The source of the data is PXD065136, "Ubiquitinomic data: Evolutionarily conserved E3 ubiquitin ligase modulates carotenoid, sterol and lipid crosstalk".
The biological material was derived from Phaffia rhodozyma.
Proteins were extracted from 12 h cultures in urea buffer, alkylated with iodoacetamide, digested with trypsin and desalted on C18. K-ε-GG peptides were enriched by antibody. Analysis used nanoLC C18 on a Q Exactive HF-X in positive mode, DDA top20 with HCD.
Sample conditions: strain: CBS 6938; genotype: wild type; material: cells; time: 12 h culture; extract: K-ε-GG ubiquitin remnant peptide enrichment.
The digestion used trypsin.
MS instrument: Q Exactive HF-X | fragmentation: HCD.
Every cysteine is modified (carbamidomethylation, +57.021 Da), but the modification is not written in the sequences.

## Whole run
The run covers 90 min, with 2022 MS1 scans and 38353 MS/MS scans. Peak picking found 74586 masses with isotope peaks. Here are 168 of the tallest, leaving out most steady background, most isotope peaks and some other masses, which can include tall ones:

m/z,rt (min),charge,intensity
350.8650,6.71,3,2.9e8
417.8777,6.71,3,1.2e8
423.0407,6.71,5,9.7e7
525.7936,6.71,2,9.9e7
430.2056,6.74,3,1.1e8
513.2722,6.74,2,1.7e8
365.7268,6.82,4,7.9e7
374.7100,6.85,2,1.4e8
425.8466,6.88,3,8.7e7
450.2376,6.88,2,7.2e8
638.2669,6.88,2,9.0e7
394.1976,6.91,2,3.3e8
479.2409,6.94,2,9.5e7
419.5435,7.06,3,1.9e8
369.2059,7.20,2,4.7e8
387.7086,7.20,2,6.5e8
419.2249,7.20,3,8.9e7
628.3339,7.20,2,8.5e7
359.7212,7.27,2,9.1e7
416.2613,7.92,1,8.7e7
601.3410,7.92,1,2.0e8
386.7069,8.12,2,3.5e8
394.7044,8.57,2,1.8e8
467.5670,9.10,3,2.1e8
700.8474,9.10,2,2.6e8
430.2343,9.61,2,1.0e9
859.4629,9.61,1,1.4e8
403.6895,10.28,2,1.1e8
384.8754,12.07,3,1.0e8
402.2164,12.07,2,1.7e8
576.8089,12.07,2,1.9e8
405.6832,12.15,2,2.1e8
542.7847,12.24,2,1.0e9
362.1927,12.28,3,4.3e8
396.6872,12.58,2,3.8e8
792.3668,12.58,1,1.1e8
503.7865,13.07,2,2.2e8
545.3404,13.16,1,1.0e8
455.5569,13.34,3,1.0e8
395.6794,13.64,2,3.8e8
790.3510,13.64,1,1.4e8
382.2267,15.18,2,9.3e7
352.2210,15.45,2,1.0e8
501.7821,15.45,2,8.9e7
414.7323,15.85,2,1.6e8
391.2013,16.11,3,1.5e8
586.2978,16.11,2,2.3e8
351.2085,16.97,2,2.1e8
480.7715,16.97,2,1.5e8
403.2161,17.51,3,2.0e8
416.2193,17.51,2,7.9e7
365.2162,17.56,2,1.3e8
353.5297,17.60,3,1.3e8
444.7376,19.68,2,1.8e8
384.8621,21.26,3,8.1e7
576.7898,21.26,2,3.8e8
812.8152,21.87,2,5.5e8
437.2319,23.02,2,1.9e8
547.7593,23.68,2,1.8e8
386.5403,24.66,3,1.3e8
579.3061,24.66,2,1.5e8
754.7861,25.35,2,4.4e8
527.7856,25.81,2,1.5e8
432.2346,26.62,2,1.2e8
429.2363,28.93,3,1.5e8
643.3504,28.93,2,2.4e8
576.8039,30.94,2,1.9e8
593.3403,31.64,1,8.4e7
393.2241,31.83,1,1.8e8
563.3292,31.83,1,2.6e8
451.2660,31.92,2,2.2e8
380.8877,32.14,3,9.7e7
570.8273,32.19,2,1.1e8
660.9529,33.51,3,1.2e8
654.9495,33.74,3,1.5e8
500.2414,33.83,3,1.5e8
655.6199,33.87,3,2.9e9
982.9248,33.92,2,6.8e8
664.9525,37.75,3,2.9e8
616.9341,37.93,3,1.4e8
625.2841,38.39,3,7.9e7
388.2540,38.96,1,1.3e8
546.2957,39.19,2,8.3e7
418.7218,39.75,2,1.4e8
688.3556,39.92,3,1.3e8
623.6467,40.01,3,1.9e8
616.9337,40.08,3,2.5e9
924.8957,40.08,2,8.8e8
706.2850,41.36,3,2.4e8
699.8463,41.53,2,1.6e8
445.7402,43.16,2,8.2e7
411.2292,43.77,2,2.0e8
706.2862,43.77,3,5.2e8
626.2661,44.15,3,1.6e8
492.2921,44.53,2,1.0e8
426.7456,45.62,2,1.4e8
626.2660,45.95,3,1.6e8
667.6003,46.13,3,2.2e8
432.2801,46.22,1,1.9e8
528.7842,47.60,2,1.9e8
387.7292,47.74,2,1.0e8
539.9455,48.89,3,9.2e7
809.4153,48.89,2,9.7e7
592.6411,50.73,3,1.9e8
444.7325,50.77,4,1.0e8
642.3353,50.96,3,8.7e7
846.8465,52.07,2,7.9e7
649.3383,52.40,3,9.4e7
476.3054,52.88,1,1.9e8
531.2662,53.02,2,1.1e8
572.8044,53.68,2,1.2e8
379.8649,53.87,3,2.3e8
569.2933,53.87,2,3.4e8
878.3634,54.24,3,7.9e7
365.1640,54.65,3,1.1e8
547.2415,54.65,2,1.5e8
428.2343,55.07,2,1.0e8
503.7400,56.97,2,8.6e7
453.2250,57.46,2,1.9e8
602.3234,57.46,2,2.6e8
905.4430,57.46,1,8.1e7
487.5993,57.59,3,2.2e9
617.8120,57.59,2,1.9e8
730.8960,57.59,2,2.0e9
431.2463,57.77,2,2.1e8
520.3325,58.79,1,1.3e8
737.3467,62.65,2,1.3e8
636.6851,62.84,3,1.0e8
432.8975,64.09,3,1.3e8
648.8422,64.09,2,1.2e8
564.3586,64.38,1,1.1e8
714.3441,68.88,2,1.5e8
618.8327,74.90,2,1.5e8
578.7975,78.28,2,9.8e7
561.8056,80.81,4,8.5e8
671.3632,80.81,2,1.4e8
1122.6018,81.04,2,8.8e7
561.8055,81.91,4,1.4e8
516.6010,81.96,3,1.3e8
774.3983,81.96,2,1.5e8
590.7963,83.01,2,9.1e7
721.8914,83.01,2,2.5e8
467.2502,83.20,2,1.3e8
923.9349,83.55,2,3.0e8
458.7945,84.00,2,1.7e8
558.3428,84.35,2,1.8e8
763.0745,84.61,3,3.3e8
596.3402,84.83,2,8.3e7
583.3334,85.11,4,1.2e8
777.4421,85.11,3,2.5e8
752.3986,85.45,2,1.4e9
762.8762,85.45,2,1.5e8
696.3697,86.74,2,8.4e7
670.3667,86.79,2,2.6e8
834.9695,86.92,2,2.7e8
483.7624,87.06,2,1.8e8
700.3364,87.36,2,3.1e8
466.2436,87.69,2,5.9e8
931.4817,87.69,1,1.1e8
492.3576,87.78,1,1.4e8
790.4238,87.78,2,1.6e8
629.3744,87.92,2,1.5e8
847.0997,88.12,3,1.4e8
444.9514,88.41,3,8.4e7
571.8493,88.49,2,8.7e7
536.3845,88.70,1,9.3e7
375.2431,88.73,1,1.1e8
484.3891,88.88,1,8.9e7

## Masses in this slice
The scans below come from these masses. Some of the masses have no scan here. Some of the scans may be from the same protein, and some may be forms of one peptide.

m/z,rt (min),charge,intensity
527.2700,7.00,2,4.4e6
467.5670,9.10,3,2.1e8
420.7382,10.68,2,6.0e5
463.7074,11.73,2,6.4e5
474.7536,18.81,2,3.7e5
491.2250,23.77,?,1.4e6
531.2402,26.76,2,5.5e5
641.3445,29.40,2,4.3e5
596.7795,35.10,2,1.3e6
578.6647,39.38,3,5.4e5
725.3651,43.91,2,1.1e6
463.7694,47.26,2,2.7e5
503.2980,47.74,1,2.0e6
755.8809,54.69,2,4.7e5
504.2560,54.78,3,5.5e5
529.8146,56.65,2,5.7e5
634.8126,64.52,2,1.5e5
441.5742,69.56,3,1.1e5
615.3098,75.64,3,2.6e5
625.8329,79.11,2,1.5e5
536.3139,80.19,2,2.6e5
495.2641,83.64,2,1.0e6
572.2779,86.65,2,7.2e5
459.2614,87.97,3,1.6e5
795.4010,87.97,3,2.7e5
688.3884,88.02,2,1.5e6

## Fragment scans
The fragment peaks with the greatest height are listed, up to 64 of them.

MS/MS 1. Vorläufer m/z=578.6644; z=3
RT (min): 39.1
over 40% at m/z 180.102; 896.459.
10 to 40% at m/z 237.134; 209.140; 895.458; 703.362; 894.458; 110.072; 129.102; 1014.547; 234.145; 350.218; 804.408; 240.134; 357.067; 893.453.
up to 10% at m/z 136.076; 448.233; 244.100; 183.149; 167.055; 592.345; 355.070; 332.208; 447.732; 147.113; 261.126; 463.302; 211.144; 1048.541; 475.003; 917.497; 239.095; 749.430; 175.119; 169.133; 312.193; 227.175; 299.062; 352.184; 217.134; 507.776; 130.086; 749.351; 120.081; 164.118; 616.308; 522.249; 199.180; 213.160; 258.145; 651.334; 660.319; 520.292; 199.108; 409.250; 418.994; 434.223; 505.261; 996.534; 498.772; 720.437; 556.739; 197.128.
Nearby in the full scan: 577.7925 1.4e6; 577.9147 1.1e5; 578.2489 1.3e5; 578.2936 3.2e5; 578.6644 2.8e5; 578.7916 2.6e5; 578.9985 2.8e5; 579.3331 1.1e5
Peak identities:
| m/z | ion |
|---|---|
| 147.113 | y(1) +K |
| 234.145 | y(2) +S |
| 434.223 | y(4) +AE |
| 505.261 | y(5) +A |
| 703.362 | y(7) +PT |
| 352.184 | y(7)^2 |
| 804.408 | y(8) +T |
| 917.497 | y(9) +L |
| 1014.547 | y(10) +P |
| 507.776 | y(10)^2 |
| 749.430 | y(14)^2 |
| 237.134 | b(2) +HV |
| 350.218 | b(3) +I |
| 463.302 | b(4) +I |
| 592.345 | b(5) +E |
| 720.437 | b(6) +K |
| 409.250 | b(7)^2 +P |
| 129.102 | y(1)-H2O |
| 130.086 | y(1)-NH3 |
| 996.534 | y(10)-H2O |
| 498.772 | y(10)-H2O^2 |
| 332.208 | b(3)-H2O |
| 209.140 | a(2) |
| 312.193 | int. PLT |
| 110.072 | imm. H |
Assignment: HVIIEKPLTPTAAESK
Confidence: very high
Source protein: Predicted oxidoreductase (A0A0F7SSW9, Phaffia rhodozyma)

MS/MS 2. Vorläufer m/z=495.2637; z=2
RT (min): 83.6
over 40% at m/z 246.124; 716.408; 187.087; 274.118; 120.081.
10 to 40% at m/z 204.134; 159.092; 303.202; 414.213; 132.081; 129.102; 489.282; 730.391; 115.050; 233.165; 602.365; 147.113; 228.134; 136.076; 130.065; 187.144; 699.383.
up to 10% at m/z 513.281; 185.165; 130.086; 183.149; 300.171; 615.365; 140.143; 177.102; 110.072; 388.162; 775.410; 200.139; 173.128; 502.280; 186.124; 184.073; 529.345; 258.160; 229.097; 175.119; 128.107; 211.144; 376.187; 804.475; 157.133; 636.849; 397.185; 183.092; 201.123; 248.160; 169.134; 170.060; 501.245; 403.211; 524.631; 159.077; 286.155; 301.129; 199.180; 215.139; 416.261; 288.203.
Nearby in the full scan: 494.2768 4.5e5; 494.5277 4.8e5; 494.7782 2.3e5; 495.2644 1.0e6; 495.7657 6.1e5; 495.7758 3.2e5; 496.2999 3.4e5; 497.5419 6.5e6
Peak identities:
| m/z | ion |
|---|---|
| 147.113 | y(1) +K |
| 204.134 | y(2) +G |
| 303.202 | y(3) +V |
| 489.282 | y(4) +W |
| 602.365 | y(5) +L |
| 716.408 | y(6) +N |
| 274.118 | b(2) +SW |
| 388.162 | b(3) +N |
| 501.245 | b(4) +L |
| 129.102 | y(1)-H2O |
| 130.086 | y(1)-NH3 |
| 186.124 | y(2)-H2O |
| 699.383 | y(6)-NH3 |
| 246.124 | a(2) |
| 200.139 | int. NL-CO |
| 228.134 | int. NL |
| 258.160 | int. WV-CO |
| 286.155 | int. WV |
| 300.171 | int. LW |
| 301.129 | int. WN |
| 414.213 | int. WNL |
| 513.281 | int. NLWV |
| 159.092 | imm. W |
Assignment: SWNLWVGK
Confidence: very high
Source protein: Carnitine O-acetyltransferase, mitochondrial (A0A0F7SSX3, Phaffia rhodozyma)

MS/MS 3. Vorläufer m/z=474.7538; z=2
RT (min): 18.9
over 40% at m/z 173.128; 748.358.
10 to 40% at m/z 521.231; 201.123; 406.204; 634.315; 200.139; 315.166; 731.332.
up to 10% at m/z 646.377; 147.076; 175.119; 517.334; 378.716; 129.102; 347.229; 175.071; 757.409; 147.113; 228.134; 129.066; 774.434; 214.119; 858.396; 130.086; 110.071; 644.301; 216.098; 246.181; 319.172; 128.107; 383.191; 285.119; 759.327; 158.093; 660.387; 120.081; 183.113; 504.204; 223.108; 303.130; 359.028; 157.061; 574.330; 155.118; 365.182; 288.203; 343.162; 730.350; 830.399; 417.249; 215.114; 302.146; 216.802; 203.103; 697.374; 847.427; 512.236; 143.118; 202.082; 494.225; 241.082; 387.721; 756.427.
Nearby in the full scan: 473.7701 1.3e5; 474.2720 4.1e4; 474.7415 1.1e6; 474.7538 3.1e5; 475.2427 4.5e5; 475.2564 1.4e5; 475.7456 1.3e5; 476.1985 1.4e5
Peak identities:
| m/z | ion |
|---|---|
| 147.113 | y(1) +K |
| 246.181 | y(2) +V |
| 347.229 | y(3) +T |
| 517.334 | y(5) +GI |
| 646.377 | y(6) +E |
| 774.434 | y(7) +Q |
| 387.721 | y(7)^2 |
| 175.071 | b(2) +SS |
| 303.130 | b(3) +Q |
| 129.102 | y(1)-H2O |
| 130.086 | y(1)-NH3 |
| 756.427 | y(7)-H2O |
| 757.409 | y(7)-NH3 |
| 378.716 | y(7)-H2O^2 |
| 157.061 | b(2)-H2O |
| 285.119 | b(3)-H2O |
| 147.076 | a(2) |
Assignment: SSQEGITVK
Confidence: very high
Source protein: Predicted oxidoreductase (A0A0F7SSW9, Phaffia rhodozyma)

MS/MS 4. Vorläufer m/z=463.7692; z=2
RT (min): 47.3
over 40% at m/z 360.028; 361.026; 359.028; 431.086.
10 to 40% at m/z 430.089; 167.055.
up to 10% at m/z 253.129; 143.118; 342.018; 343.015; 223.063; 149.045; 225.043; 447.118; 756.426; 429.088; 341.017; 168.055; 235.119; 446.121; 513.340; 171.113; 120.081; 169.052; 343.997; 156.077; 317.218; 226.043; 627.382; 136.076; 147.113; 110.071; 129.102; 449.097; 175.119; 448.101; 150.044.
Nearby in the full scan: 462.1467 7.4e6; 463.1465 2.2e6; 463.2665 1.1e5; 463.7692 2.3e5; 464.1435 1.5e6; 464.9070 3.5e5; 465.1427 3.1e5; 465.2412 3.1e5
Peak identities:
| m/z | ion |
|---|---|
| 147.113 | y(1) +K |
| 317.218 | y(3) +GI |
| 513.340 | y(5) +PV |
| 627.382 | y(6) +N |
| 756.426 | y(7) +E |
| 171.113 | b(2) +GL |
| 129.102 | y(1)-H2O |
| 143.118 | a(2) |
Assignment: GLENPVGIK
Confidence: high
Source protein: Phospho-2-dehydro-3-deoxyheptonate aldolase (A0A0F7SSA5, Phaffia rhodozyma)

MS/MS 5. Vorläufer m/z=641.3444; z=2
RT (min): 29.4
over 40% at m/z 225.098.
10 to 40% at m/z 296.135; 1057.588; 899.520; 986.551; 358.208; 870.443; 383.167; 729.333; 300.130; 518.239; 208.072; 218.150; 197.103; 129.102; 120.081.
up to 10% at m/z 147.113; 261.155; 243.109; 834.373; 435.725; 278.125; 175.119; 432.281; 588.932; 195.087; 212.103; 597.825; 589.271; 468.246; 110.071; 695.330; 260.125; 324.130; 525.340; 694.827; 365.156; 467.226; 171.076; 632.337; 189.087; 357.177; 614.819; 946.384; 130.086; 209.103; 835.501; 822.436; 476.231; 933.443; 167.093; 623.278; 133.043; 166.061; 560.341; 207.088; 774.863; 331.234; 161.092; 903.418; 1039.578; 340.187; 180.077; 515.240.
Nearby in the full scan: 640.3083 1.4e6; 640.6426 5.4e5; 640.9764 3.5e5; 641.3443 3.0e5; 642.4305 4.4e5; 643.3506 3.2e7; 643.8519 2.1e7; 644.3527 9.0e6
Peak identities:
| m/z | ion |
|---|---|
| 147.113 | y(1) +K |
| 218.150 | y(2) +A |
| 331.234 | y(3) +I |
| 432.281 | y(4) +T |
| 560.341 | y(5) +Q |
| 899.520 | y(8) +PEI |
| 986.551 | y(9) +S |
| 1057.588 | y(10) +A |
| 597.825 | y(11)^2 +H |
| 225.098 | b(2) +SH |
| 296.135 | b(3) +A |
| 383.167 | b(4) +S |
| 476.231 | b(9)^2 |
| 129.102 | y(1)-H2O |
| 130.086 | y(1)-NH3 |
| 1039.578 | y(10)-H2O |
| 207.088 | b(2)-H2O |
| 278.125 | b(3)-H2O |
| 365.156 | b(4)-H2O |
| 933.443 | b(9)-H2O |
| 467.226 | b(9)-H2O^2 |
| 197.103 | a(2) |
| 632.337 | prec-H2O^2 |
| 209.103 | int. HA |
| 340.187 | int. PEI |
| 468.246 | int. PEIQ |
| 110.071 | imm. H |
Assignment: SHASPEIQTIAK
Confidence: very high
Source protein: Transcription elongation factor (A0A0F7SML2, Phaffia rhodozyma)

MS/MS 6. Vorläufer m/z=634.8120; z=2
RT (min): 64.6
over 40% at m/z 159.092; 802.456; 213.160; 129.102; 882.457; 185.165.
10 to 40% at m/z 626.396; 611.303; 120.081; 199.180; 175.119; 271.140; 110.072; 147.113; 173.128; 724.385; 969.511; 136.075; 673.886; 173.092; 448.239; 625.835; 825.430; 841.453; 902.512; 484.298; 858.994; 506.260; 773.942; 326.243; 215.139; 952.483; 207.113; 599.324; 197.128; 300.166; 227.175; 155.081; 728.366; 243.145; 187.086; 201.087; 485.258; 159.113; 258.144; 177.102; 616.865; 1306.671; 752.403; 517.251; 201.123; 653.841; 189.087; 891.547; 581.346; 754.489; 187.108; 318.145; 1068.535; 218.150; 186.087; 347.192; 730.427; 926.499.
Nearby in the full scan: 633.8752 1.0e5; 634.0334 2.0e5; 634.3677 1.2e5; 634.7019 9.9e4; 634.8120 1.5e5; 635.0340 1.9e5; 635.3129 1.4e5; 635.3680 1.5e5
Peak identities:
| m/z | ion |
|---|---|
| 147.113 | y(1) +K |
| 347.192 | y(3) +AE |
| 448.239 | y(4) +T |
| 611.303 | y(5) +Y |
| 724.385 | y(6) +I |
| 825.430 | y(7) +T |
| 882.457 | y(8) +G |
| 1068.535 | y(9) +W |
| 201.087 | b(2) +EA |
| 129.102 | y(1)-H2O |
| 258.144 | y(2)-H2O |
| 173.092 | a(2) |
| 136.075 | imm. Y |
| 159.092 | imm. W |
Assignment: EAWGTIYTAEK
Confidence: very high
Source protein: Predicted oxidoreductase (A0A0F7SSW9, Phaffia rhodozyma)

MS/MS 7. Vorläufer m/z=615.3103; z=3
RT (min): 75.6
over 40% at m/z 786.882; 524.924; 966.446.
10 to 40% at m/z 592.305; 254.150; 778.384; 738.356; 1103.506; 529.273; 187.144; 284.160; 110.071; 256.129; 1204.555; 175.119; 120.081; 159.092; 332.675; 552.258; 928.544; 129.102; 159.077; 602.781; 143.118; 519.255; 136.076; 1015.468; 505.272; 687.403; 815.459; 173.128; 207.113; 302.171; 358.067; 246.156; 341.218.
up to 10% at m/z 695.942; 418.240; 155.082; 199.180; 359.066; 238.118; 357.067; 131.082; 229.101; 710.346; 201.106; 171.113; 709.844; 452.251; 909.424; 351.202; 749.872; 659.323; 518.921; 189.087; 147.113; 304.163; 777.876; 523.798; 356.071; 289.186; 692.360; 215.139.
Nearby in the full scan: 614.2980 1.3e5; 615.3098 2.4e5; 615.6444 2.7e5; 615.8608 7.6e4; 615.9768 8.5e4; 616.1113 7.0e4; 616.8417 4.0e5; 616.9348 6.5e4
Peak identities: none made
Assignment: no reliable match

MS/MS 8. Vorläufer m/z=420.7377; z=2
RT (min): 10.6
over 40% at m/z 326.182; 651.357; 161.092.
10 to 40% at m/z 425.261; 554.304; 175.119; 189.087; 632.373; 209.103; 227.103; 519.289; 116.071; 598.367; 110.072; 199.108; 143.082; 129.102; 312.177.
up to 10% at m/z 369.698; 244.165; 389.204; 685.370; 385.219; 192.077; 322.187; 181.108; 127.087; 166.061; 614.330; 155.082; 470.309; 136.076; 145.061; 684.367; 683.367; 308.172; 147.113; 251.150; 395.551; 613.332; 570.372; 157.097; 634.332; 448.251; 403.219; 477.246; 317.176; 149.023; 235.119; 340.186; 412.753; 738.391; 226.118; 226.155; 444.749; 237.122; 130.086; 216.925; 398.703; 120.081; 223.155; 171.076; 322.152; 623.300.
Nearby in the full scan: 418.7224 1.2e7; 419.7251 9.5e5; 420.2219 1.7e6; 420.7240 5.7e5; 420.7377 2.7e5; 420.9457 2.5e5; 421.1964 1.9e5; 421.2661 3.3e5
Peak identities:
| m/z | ion |
|---|---|
| 175.119 | y(1) +R |
| 448.251 | y(4) +SVS |
| 519.289 | y(5) +A |
| 632.373 | y(6) +L |
| 385.219 | y(7)^2 +H |
| 209.103 | b(2) +AH |
| 322.187 | b(3) +L |
| 181.108 | a(2) |
| 110.072 | imm. H |
Assignment: AHLASVSR
Confidence: very high
Source protein: Phospho-2-dehydro-3-deoxyheptonate aldolase (A0A0F7SSA5, Phaffia rhodozyma)

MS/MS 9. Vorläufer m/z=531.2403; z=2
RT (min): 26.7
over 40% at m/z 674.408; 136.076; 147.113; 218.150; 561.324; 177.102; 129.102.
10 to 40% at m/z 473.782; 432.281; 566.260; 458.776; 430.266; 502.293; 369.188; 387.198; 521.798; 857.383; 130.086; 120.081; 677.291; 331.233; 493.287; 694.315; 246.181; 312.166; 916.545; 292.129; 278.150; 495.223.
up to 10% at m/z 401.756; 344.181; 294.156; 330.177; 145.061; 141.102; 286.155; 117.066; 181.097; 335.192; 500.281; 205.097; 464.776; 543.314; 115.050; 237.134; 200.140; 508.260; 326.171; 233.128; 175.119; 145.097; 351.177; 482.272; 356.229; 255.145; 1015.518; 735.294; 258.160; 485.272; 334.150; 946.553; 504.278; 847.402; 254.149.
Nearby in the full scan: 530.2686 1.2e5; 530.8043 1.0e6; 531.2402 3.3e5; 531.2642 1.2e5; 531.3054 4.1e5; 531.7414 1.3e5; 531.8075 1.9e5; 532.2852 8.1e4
Peak identities:
| m/z | ion |
|---|---|
| 147.113 | y(1) +K |
| 335.192 | y(3) +ST |
| 495.223 | y(4) +C |
| 566.260 | y(5) +A |
| 694.315 | y(6) +Q |
| 857.383 | y(7) +Y |
| 205.097 | b(2) +GF |
| 129.102 | y(1)-H2O |
| 130.086 | y(1)-NH3 |
| 677.291 | y(6)-NH3 |
| 177.102 | a(2) |
| 120.081 | imm. F |
| 136.076 | imm. Y |
Assignment: GFYQACSTK
Confidence: very high
Source protein: Transcription elongation factor (A0A0F7SML2, Phaffia rhodozyma)

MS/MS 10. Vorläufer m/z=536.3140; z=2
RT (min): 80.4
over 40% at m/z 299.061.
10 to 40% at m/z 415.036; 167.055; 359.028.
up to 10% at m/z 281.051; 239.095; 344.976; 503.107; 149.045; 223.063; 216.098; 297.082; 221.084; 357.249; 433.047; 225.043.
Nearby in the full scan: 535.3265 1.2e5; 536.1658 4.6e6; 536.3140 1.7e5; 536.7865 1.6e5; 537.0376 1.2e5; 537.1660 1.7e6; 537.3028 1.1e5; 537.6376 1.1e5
Peak identities:
| m/z | ion |
|---|---|
| 357.249 | y(3) +PIK |
| 216.098 | b(2) +SQ |
Assignment: SQLWTVPIK
Confidence: high
Source protein: Lysophosphatidic acid acyltransferase LPAAT and related acyltransferases (A0A0F7SEG8, Phaffia rhodozyma)

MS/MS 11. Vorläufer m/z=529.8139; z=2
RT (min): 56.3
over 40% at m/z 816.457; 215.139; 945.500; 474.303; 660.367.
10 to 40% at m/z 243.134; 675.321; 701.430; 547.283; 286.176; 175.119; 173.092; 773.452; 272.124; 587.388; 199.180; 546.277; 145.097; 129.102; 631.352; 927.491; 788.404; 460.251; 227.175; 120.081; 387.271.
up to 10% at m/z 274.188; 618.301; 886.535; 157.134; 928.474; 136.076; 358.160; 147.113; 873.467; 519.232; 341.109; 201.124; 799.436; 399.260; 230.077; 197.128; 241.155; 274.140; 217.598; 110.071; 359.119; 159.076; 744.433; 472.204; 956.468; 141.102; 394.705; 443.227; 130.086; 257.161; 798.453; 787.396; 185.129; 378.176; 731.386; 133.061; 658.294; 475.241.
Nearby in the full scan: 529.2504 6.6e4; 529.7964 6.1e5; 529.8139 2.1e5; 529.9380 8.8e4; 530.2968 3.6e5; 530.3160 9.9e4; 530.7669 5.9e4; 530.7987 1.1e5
Peak identities:
| m/z | ion |
|---|---|
| 175.119 | y(1) +R |
| 460.251 | y(4) +PST |
| 547.283 | y(5) +S |
| 660.367 | y(6) +L |
| 773.452 | y(7) +L |
| 886.535 | y(8) +L |
| 173.092 | b(2) +TA |
| 286.176 | b(3) +L |
| 399.260 | b(4) +L |
| 443.227 | y(4)-NH3 |
| 145.097 | a(2) |
| 272.124 | int. SPS |
Assignment: TALLLSPSTR
Confidence: very high
Source protein: Alpha-1,3/1,6-mannosyltransferase ALG2 (A0A0F7SF03, Phaffia rhodozyma)
Further peaks fit a co-eluting peptide: IEDNLSIVR, 2+, precursor 529.80. Ions: b(2) 243.134, y(2) 274.188, b(3) 358.160, y(3) 387.271, b(4) 472.204, y(4) 474.303, y(5) 587.388, y(6) 701.430, y(7) 816.457, y(8) 945.500

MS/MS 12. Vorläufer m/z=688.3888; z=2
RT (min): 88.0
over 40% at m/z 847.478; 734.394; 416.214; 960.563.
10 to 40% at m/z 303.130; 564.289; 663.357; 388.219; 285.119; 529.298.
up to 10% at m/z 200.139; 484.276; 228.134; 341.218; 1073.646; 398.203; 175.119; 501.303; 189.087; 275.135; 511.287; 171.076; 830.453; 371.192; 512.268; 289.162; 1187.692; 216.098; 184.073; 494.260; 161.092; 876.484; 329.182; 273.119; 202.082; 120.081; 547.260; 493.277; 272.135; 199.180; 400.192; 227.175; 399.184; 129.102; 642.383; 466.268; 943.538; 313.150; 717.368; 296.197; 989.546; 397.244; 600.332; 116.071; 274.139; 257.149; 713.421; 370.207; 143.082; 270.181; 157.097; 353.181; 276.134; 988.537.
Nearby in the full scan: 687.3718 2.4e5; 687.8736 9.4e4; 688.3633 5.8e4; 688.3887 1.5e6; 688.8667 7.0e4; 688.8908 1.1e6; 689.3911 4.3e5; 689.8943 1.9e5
Peak identities:
| m/z | ion |
|---|---|
| 175.119 | y(1) +R |
| 289.162 | y(2) +N |
| 564.289 | y(4) +FQ |
| 663.357 | y(5) +V |
| 734.394 | y(6) +A |
| 847.478 | y(7) +I |
| 960.563 | y(8) +I |
| 1073.646 | y(9) +L |
| 1187.692 | y(10) +N |
| 189.087 | b(2) +ST |
| 303.130 | b(3) +N |
| 416.214 | b(4) +L |
| 529.298 | b(5) +I |
| 642.383 | b(6) +I |
| 713.421 | b(7) +A |
| 272.135 | y(2)-NH3 |
| 400.192 | y(3)-NH3 |
| 547.260 | y(4)-NH3 |
| 717.368 | y(6)-NH3 |
| 830.453 | y(7)-NH3 |
| 943.538 | y(8)-NH3 |
| 171.076 | b(2)-H2O |
| 285.119 | b(3)-H2O |
| 398.203 | b(4)-H2O |
| 399.184 | b(4)-NH3 |
| 511.287 | b(5)-H2O |
| 512.268 | b(5)-NH3 |
| 161.092 | a(2) |
| 275.135 | a(3) |
| 388.219 | a(4) |
| 501.303 | a(5) |
| 199.180 | int. LI-CO |
| 200.139 | int. NL-CO |
| 216.098 | int. TN |
| 227.175 | int. LI |
| 228.134 | int. NL |
| 276.134 | int. FQ |
| 329.182 | int. TNL |
| 341.218 | int. NLI |
| 120.081 | imm. F |
Assignment: STNLIIAVFQNR
Confidence: very high
Source protein: Predicted oxidoreductase (A0A0F7SSW9, Phaffia rhodozyma)

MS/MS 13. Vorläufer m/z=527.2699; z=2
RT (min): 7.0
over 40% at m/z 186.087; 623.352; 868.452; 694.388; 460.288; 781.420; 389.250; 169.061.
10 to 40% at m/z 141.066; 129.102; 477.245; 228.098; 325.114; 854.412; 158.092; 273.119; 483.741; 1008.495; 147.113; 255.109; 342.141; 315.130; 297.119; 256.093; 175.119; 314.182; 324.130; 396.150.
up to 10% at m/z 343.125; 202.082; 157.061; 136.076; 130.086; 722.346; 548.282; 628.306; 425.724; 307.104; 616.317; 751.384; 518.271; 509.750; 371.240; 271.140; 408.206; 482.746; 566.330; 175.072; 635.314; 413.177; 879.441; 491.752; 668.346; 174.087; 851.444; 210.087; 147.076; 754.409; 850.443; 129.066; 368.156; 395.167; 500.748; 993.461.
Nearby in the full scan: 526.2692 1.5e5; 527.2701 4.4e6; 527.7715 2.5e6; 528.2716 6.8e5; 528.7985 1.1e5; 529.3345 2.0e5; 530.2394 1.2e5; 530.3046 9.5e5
Peak identities:
| m/z | ion |
|---|---|
| 147.113 | y(1) +K |
| 389.250 | y(2) +K[GG] |
| 460.288 | y(3) +A |
| 623.352 | y(4) +Y |
| 694.388 | y(5) +A |
| 781.420 | y(6) +S |
| 868.452 | y(7) +S |
| 491.752 | y(8)^2 +N |
| 186.087 | b(2) +AN |
| 273.119 | b(3) +S |
| 129.102 | y(1)-H2O |
| 130.086 | y(1)-NH3 |
| 371.240 | y(2)-H2O |
| 850.443 | y(7)-H2O |
| 425.724 | y(7)-H2O^2 |
| 482.746 | y(8)-H2O^2 |
| 169.061 | b(2)-NH3 |
| 255.109 | b(3)-H2O |
| 256.093 | b(3)-NH3 |
| 342.141 | b(4)-H2O |
| 343.125 | b(4)-NH3 |
| 413.177 | b(5)-H2O |
| 158.092 | a(2) |
| 147.076 | int. SS-CO |
| 157.061 | int. SS-H2O |
| 174.087 | int. NS-CO |
| 175.072 | int. SS |
| 202.082 | int. NS |
| 314.182 | int. AK[GG] |
| 477.245 | int. YAK[GG] |
| 548.282 | int. AYAK[GG] |
| 136.076 | imm. Y |
| 851.444 | y(7)-H2O M+1 |
Assignment: ANSSAYAK[GG]K
Confidence: very high
Source protein: Lysophosphatidic acid acyltransferase LPAAT and related acyltransferases (A0A0F7SEG8, Phaffia rhodozyma)

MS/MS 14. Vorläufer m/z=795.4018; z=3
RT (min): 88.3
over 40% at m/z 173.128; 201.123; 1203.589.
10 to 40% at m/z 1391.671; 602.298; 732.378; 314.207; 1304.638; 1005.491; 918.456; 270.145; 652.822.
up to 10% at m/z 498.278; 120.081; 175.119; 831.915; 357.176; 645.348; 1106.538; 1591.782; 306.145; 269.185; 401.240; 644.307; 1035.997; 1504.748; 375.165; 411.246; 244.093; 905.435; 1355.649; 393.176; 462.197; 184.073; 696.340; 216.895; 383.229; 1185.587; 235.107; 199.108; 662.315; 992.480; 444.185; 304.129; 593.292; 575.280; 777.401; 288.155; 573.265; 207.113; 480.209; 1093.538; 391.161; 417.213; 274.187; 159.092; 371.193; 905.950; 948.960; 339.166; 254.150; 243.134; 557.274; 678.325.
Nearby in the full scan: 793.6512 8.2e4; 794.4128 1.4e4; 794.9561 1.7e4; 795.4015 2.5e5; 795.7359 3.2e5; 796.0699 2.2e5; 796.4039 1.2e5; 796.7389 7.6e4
Peak identities:
| m/z | ion |
|---|---|
| 175.119 | y(1) +R |
| 274.187 | y(2) +V |
| 411.246 | y(3) +H |
| 498.278 | y(4) +S |
| 645.348 | y(5) +F |
| 732.378 | y(6) +S |
| 918.456 | y(7) +W |
| 1005.491 | y(8) +S |
| 1106.538 | y(9) +T |
| 1203.589 | y(10) +P |
| 602.298 | y(10)^2 |
| 1304.638 | y(11) +T |
| 652.822 | y(11)^2 |
| 1391.671 | y(12) +S |
| 696.340 | y(12)^2 |
| 1504.748 | y(13) +L |
| 1591.782 | y(14) +S |
| 831.915 | y(15)^2 +A |
| 948.960 | y(17)^2 +SF |
| 992.480 | y(18)^2 +S |
| 1035.997 | y(19)^2 +S |
| 201.123 | b(2) +SL |
| 314.207 | b(3) +L |
| 401.240 | b(4) +S |
| 1185.587 | y(10)-H2O |
| 593.292 | y(10)-H2O^2 |
| 644.307 | y(11)-NH3^2 |
| 383.229 | b(4)-H2O |
| 173.128 | a(2) |
| 199.108 | int. TP |
| 207.113 | int. SF-CO |
| 235.107 | int. SF |
| 270.145 | int. LSS-H2O |
| 288.155 | int. LSS |
| 306.145 | int. SFA |
| 375.165 | int. TSW |
| 393.176 | int. SSFA |
| 462.197 | int. TSWS |
| 120.081 | imm. F |
| 159.092 | imm. W |
Assignment: SLLSSSFASLSTPTSWSFSHVR
Confidence: very high
Source protein: Phospho-2-dehydro-3-deoxyheptonate aldolase (A0A0F7SSA5, Phaffia rhodozyma)

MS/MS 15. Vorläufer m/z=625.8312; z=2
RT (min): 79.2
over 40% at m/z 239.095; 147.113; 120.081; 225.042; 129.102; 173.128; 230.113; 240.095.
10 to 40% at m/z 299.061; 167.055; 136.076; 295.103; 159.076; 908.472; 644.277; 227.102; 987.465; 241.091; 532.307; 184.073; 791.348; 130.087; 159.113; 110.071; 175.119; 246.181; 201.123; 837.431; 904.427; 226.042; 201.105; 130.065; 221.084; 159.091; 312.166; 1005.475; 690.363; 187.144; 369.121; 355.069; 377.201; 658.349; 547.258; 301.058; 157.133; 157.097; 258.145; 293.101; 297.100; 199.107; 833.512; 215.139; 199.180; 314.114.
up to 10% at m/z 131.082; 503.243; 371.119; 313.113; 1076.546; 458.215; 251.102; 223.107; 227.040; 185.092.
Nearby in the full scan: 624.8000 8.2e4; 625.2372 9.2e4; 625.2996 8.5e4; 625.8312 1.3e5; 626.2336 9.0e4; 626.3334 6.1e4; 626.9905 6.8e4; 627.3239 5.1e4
Peak identities:
| m/z | ion |
|---|---|
| 147.113 | y(1) +K |
| 246.181 | y(2) +V |
| 908.472 | y(8) |
| 458.215 | b(3) +RWD |
| 644.277 | b(5) +AD |
| 791.348 | b(6) +F |
| 904.427 | b(7) +L |
| 1005.475 | b(8) +T |
| 503.243 | b(8)^2 |
| 129.102 | y(1)-H2O |
| 130.087 | y(1)-NH3 |
| 1076.546 | y(9)-H2O |
| 987.465 | b(8)-H2O |
| 120.081 | imm. F |
| 159.091 | imm. W |
Assignment: RWDADFLTVK
Confidence: high
Source protein: Predicted oxidoreductase (A0A0F7SSW9, Phaffia rhodozyma)

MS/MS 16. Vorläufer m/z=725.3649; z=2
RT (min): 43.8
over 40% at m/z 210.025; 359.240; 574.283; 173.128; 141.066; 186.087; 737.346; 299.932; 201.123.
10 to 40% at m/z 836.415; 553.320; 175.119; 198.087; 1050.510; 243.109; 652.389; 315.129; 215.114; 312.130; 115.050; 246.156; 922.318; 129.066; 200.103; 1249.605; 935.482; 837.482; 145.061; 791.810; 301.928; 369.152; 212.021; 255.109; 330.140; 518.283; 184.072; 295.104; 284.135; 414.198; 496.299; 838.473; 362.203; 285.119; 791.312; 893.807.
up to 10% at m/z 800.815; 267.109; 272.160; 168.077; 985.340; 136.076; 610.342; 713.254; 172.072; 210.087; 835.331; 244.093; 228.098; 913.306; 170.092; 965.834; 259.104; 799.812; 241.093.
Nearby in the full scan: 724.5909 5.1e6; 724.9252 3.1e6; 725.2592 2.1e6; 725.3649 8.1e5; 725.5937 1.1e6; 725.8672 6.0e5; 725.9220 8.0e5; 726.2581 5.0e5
Peak identities:
| m/z | ion |
|---|---|
| 362.203 | y(3) +QSK |
| 574.283 | y(5) +PD |
| 737.346 | y(6) +Y |
| 836.415 | y(7) +V |
| 935.482 | y(8) +V |
| 1050.510 | y(9) +D |
| 1249.605 | y(11) +AQ |
| 201.123 | b(2) +TV |
| 272.160 | b(3) +A |
| 173.128 | a(2) |
| 315.129 | int. AQD |
| 414.198 | int. VAQD |
| 136.076 | imm. Y |
Assignment: TVAQDVVYPDQSK
Confidence: very high
Source protein: Phospho-2-dehydro-3-deoxyheptonate aldolase (A0A0F7SSA5, Phaffia rhodozyma)

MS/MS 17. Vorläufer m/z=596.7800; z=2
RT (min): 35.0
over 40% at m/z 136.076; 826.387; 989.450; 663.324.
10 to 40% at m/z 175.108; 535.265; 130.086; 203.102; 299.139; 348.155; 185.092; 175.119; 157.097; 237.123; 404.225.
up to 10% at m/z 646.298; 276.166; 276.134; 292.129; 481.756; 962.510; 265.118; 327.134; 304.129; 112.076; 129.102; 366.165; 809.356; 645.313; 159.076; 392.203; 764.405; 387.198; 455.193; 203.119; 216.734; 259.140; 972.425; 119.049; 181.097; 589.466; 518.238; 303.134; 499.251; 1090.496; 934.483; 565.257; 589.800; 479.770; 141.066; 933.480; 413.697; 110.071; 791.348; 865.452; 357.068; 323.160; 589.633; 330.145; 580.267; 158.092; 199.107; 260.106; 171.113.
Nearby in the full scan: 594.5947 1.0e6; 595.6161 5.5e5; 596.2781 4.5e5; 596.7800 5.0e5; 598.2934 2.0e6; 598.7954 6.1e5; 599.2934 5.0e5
Peak identities:
| m/z | ion |
|---|---|
| 175.119 | y(1) +R |
| 276.166 | y(2) +T |
| 404.225 | y(3) +Q |
| 535.265 | y(4) +M |
| 663.324 | y(5) +Q |
| 826.387 | y(6) +Y |
| 413.697 | y(6)^2 |
| 989.450 | y(7) +Y |
| 1090.496 | y(8) +T |
| 203.102 | b(2) +TT |
| 366.165 | b(3) +Y |
| 158.092 | y(1)-NH3 |
| 259.140 | y(2)-NH3 |
| 387.198 | y(3)-NH3 |
| 518.238 | y(4)-NH3 |
| 645.313 | y(5)-H2O |
| 646.298 | y(5)-NH3 |
| 323.160 | y(5)-H2O^2 |
| 809.356 | y(6)-NH3 |
| 972.425 | y(7)-NH3 |
| 185.092 | b(2)-H2O |
| 348.155 | b(3)-H2O |
| 175.108 | a(2) |
| 237.123 | int. TY-CO |
| 260.106 | int. QM |
| 265.118 | int. TY |
| 292.129 | int. YQ |
| 299.139 | int. YY-CO |
| 327.134 | int. YY |
| 455.193 | int. YYQ |
| 136.076 | imm. Y |
Assignment: TTYYQMQTR as its M+1 isotope
Confidence: very high
Source protein: Transcription elongation factor (A0A0F7SML2, Phaffia rhodozyma)

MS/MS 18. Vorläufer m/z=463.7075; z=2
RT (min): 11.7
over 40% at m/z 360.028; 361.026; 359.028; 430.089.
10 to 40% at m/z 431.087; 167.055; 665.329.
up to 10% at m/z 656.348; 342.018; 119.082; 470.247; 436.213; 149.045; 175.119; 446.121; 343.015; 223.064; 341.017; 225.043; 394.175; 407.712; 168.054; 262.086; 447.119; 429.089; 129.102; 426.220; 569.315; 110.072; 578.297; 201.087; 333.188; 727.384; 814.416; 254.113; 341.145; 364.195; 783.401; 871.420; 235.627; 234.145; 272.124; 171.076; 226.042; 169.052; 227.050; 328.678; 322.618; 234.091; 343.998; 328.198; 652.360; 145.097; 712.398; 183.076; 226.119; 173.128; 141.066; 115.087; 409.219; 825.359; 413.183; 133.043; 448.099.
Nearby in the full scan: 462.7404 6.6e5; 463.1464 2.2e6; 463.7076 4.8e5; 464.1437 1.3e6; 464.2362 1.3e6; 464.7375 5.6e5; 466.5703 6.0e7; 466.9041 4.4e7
Peak identities:
| m/z | ion |
|---|---|
| 234.145 | y(2) +SK |
| 394.175 | y(3) +C |
| 578.297 | y(5) +LA |
| 665.329 | y(6) +S |
| 825.359 | y(7) +C |
| 413.183 | y(7)^2 |
| 262.086 | b(2) +TC |
| 129.102 | y(1)-H2O |
| 234.091 | a(2) |
| 133.043 | imm. C(cam) |
Assignment: TCSLACSK
Confidence: high
Source protein: Box C/D snoRNA protein 1 (A0A0F7SJ44, Phaffia rhodozyma)

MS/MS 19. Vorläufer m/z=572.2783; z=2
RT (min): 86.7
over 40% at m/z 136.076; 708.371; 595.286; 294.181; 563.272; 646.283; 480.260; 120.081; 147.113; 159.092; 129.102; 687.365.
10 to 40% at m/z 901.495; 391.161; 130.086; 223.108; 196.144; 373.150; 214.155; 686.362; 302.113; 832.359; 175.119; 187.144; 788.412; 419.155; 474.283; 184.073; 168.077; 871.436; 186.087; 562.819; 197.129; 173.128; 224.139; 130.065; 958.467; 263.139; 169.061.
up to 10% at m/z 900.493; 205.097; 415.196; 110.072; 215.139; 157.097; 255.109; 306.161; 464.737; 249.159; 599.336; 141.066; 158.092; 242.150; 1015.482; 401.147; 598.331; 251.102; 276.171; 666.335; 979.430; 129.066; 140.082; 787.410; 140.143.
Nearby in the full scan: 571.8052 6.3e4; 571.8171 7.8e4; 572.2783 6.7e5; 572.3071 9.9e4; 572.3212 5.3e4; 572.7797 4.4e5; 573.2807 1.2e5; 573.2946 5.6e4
Peak identities:
| m/z | ion |
|---|---|
| 147.113 | y(1) +K |
| 294.181 | y(2) +F |
| 480.260 | y(3) +W |
| 595.286 | y(4) +D |
| 708.371 | y(5) +L |
| 871.436 | y(6) +Y |
| 958.467 | y(7) +S |
| 1015.482 | y(8) +G |
| 186.087 | b(2) +QG |
| 129.102 | y(1)-H2O |
| 130.086 | y(1)-NH3 |
| 276.171 | y(2)-H2O |
| 168.077 | b(2)-H2O |
| 169.061 | b(2)-NH3 |
| 255.109 | b(3)-H2O |
| 419.155 | b(4)-NH3 |
| 646.283 | b(6)-H2O |
| 832.359 | b(7)-H2O |
| 979.430 | b(8)-H2O |
| 158.092 | a(2) |
| 563.272 | prec-H2O^2 |
| 223.108 | int. SY-CO |
| 251.102 | int. SY |
| 302.113 | int. DW |
| 415.196 | int. LDW |
| 120.081 | imm. F |
| 136.076 | imm. Y |
| 159.092 | imm. W |
Assignment: QGSYLDWFK
Confidence: very high
Source protein: Predicted oxidoreductase (A0A0F7SSW9, Phaffia rhodozyma)

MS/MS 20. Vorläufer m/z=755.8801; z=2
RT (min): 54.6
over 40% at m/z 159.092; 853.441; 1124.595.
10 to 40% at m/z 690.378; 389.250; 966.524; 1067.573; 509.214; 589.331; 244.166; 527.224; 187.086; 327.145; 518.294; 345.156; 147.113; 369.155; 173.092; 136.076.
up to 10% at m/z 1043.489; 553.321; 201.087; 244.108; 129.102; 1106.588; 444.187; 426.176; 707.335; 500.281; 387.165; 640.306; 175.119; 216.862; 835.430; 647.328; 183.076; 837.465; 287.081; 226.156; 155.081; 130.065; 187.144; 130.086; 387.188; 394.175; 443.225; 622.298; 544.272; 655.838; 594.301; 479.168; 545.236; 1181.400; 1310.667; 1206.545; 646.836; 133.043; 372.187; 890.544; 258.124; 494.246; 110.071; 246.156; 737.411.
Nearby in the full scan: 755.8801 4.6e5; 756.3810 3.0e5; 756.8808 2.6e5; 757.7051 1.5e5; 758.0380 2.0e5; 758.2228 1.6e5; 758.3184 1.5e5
Relative to scan 6, the neutral mass is about 242.14 Da heavier. Recurring here: that scan's b(2) and y(1). Moved by the same mass: scan 6's y(3) to 589.331 (y(4) here), y(4) to 690.378 (y(5) here), y(5) to 853.441 (y(6) here), y(6) to 966.524 (y(7) here), y(7) to 1067.573 (y(8) here).
Peak identities:
| m/z | ion |
|---|---|
| 147.113 | y(1) +K |
| 389.250 | y(2) +K[GG] |
| 518.294 | y(3) +E |
| 589.331 | y(4) +A |
| 690.378 | y(5) +T |
| 853.441 | y(6) +Y |
| 966.524 | y(7) +I |
| 1067.573 | y(8) +T |
| 1124.595 | y(9) +G |
| 1310.667 | y(10) +W |
| 655.838 | y(10)^2 |
| 201.087 | b(2) +EA |
| 387.165 | b(3) +W |
| 444.187 | b(4) +G |
| 545.236 | b(5) +T |
| 129.102 | y(1)-H2O |
| 130.086 | y(1)-NH3 |
| 500.281 | y(3)-H2O |
| 835.430 | y(6)-H2O |
| 1106.588 | y(9)-H2O |
| 646.836 | y(10)-H2O^2 |
| 647.328 | y(10)-NH3^2 |
| 183.076 | b(2)-H2O |
| 369.155 | b(3)-H2O |
| 426.176 | b(4)-H2O |
| 527.224 | b(5)-H2O |
| 640.306 | b(6)-H2O |
| 173.092 | a(2) |
| 244.108 | int. WG |
| 258.124 | int. AW |
| 327.145 | int. WGT-H2O |
| 345.156 | int. WGT |
| 372.187 | int. EK[GG] |
| 443.225 | int. AEK[GG] |
| 544.272 | int. TAEK[GG] |
| 136.076 | imm. Y |
| 159.092 | imm. W |
Assignment: EAWGTIYTAEK[GG]K
Confidence: very high
Source protein: Predicted oxidoreductase (A0A0F7SSW9, Phaffia rhodozyma)

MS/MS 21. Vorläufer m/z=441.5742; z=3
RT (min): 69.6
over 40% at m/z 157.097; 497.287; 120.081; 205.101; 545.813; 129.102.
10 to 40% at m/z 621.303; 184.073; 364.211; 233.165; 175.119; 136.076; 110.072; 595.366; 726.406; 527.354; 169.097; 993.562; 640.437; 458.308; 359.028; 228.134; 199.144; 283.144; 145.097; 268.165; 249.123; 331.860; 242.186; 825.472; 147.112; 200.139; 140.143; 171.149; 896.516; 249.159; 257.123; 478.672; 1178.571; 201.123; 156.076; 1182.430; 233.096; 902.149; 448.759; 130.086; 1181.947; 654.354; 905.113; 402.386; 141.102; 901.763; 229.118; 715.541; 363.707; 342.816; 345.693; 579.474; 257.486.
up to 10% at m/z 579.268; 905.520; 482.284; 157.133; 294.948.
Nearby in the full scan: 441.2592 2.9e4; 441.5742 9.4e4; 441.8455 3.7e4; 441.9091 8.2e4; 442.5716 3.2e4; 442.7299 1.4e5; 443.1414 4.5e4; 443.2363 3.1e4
Peak identities:
| m/z | ion |
|---|---|
| 175.119 | y(1) +R |
| 458.308 | y(4) +ALV |
| 595.366 | y(5) +H |
| 726.406 | y(6) +M |
| 363.707 | y(6)^2 |
| 825.472 | y(7) +V |
| 896.516 | y(8) +A |
| 448.759 | y(8)^2 |
| 993.562 | y(9) +P |
| 497.287 | y(9)^2 |
| 331.860 | y(9)^3 |
| 545.813 | y(10)^2 +P |
| 364.211 | y(10)^3 |
| 233.096 | b(2) +TM |
| 205.101 | a(2) |
| 268.165 | int. PAV |
| 110.072 | imm. H |
Assignment: TMPPAVMHALVR
Confidence: very high
Source protein: Box C/D snoRNA protein 1 (A0A0F7SJ44, Phaffia rhodozyma)

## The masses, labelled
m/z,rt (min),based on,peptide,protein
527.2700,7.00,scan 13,ANSSAYAK[GG]K,Lysophosphatidic acid acyltransferase LPAAT and related acyltransferases (A0A0F7SEG8)
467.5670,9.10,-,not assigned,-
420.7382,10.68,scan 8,AHLASVSR,Phospho-2-dehydro-3-deoxyheptonate aldolase (A0A0F7SSA5)
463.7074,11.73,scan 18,TCSLACSK,Box C/D snoRNA protein 1 (A0A0F7SJ44)
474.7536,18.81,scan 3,SSQEGITVK,Predicted oxidoreductase (A0A0F7SSW9)
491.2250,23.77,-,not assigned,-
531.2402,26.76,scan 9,GFYQACSTK,Transcription elongation factor (A0A0F7SML2)
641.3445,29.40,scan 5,SHASPEIQTIAK,Transcription elongation factor (A0A0F7SML2)
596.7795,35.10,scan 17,TTYYQMQTR as its M+1 isotope,Transcription elongation factor (A0A0F7SML2)
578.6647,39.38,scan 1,HVIIEKPLTPTAAESK,Predicted oxidoreductase (A0A0F7SSW9)
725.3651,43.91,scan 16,TVAQDVVYPDQSK,Phospho-2-dehydro-3-deoxyheptonate aldolase (A0A0F7SSA5)
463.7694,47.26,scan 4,GLENPVGIK,Phospho-2-dehydro-3-deoxyheptonate aldolase (A0A0F7SSA5)
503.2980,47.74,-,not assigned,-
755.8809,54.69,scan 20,EAWGTIYTAEK[GG]K,Predicted oxidoreductase (A0A0F7SSW9)
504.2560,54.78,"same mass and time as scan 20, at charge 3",EAWGTIYTAEK[GG]K,Predicted oxidoreductase (A0A0F7SSW9)
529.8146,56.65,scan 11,TALLLSPSTR,"Alpha-1,3/1,6-mannosyltransferase ALG2 (A0A0F7SF03)"
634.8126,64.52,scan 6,EAWGTIYTAEK,Predicted oxidoreductase (A0A0F7SSW9)
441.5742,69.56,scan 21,TMPPAVMHALVR,Box C/D snoRNA protein 1 (A0A0F7SJ44)
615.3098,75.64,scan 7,not assigned,-
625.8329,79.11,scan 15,RWDADFLTVK,Predicted oxidoreductase (A0A0F7SSW9)
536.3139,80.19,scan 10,SQLWTVPIK,Lysophosphatidic acid acyltransferase LPAAT and related acyltransferases (A0A0F7SEG8)
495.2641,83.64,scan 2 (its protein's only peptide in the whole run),SWNLWVGK,"Carnitine O-acetyltransferase, mitochondrial (A0A0F7SSX3) (rests on one peptide)"
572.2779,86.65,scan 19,QGSYLDWFK,Predicted oxidoreductase (A0A0F7SSW9)
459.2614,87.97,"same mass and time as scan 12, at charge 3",STNLIIAVFQNR,Predicted oxidoreductase (A0A0F7SSW9)
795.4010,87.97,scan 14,SLLSSSFASLSTPTSWSFSHVR,Phospho-2-dehydro-3-deoxyheptonate aldolase (A0A0F7SSA5)
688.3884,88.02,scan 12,STNLIIAVFQNR,Predicted oxidoreductase (A0A0F7SSW9)

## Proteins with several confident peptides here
- Scans 1, 3, 6, 12, 15, 19 and 20: 7 peptides of Predicted oxidoreductase (A0A0F7SSW9, Phaffia rhodozyma). These scans cover residues 97-112, 120-141, 309-320, 329-337 and 371-379 of its 380 residues.
- Scans 4, 8, 14 and 16: 4 peptides of Phospho-2-dehydro-3-deoxyheptonate aldolase (A0A0F7SSA5, Phaffia rhodozyma). These scans cover residues 16-28, 53-60, 171-192 and 315-323 of its 531 residues.
- Scans 5, 9 and 17: 3 peptides of Transcription elongation factor (A0A0F7SML2, Phaffia rhodozyma). These scans cover residues 58-69, 232-240 and 329-337 of its 1150 residues.
- Scans 10 and 13: 2 peptides of Lysophosphatidic acid acyltransferase LPAAT and related acyltransferases (A0A0F7SEG8, Phaffia rhodozyma). These scans cover residues 19-27 and 233-241 of its 417 residues.
- Scans 18 and 21: 2 peptides of Box C/D snoRNA protein 1 (A0A0F7SJ44, Phaffia rhodozyma). These scans cover residues 45-52 and 371-382 of its 404 residues.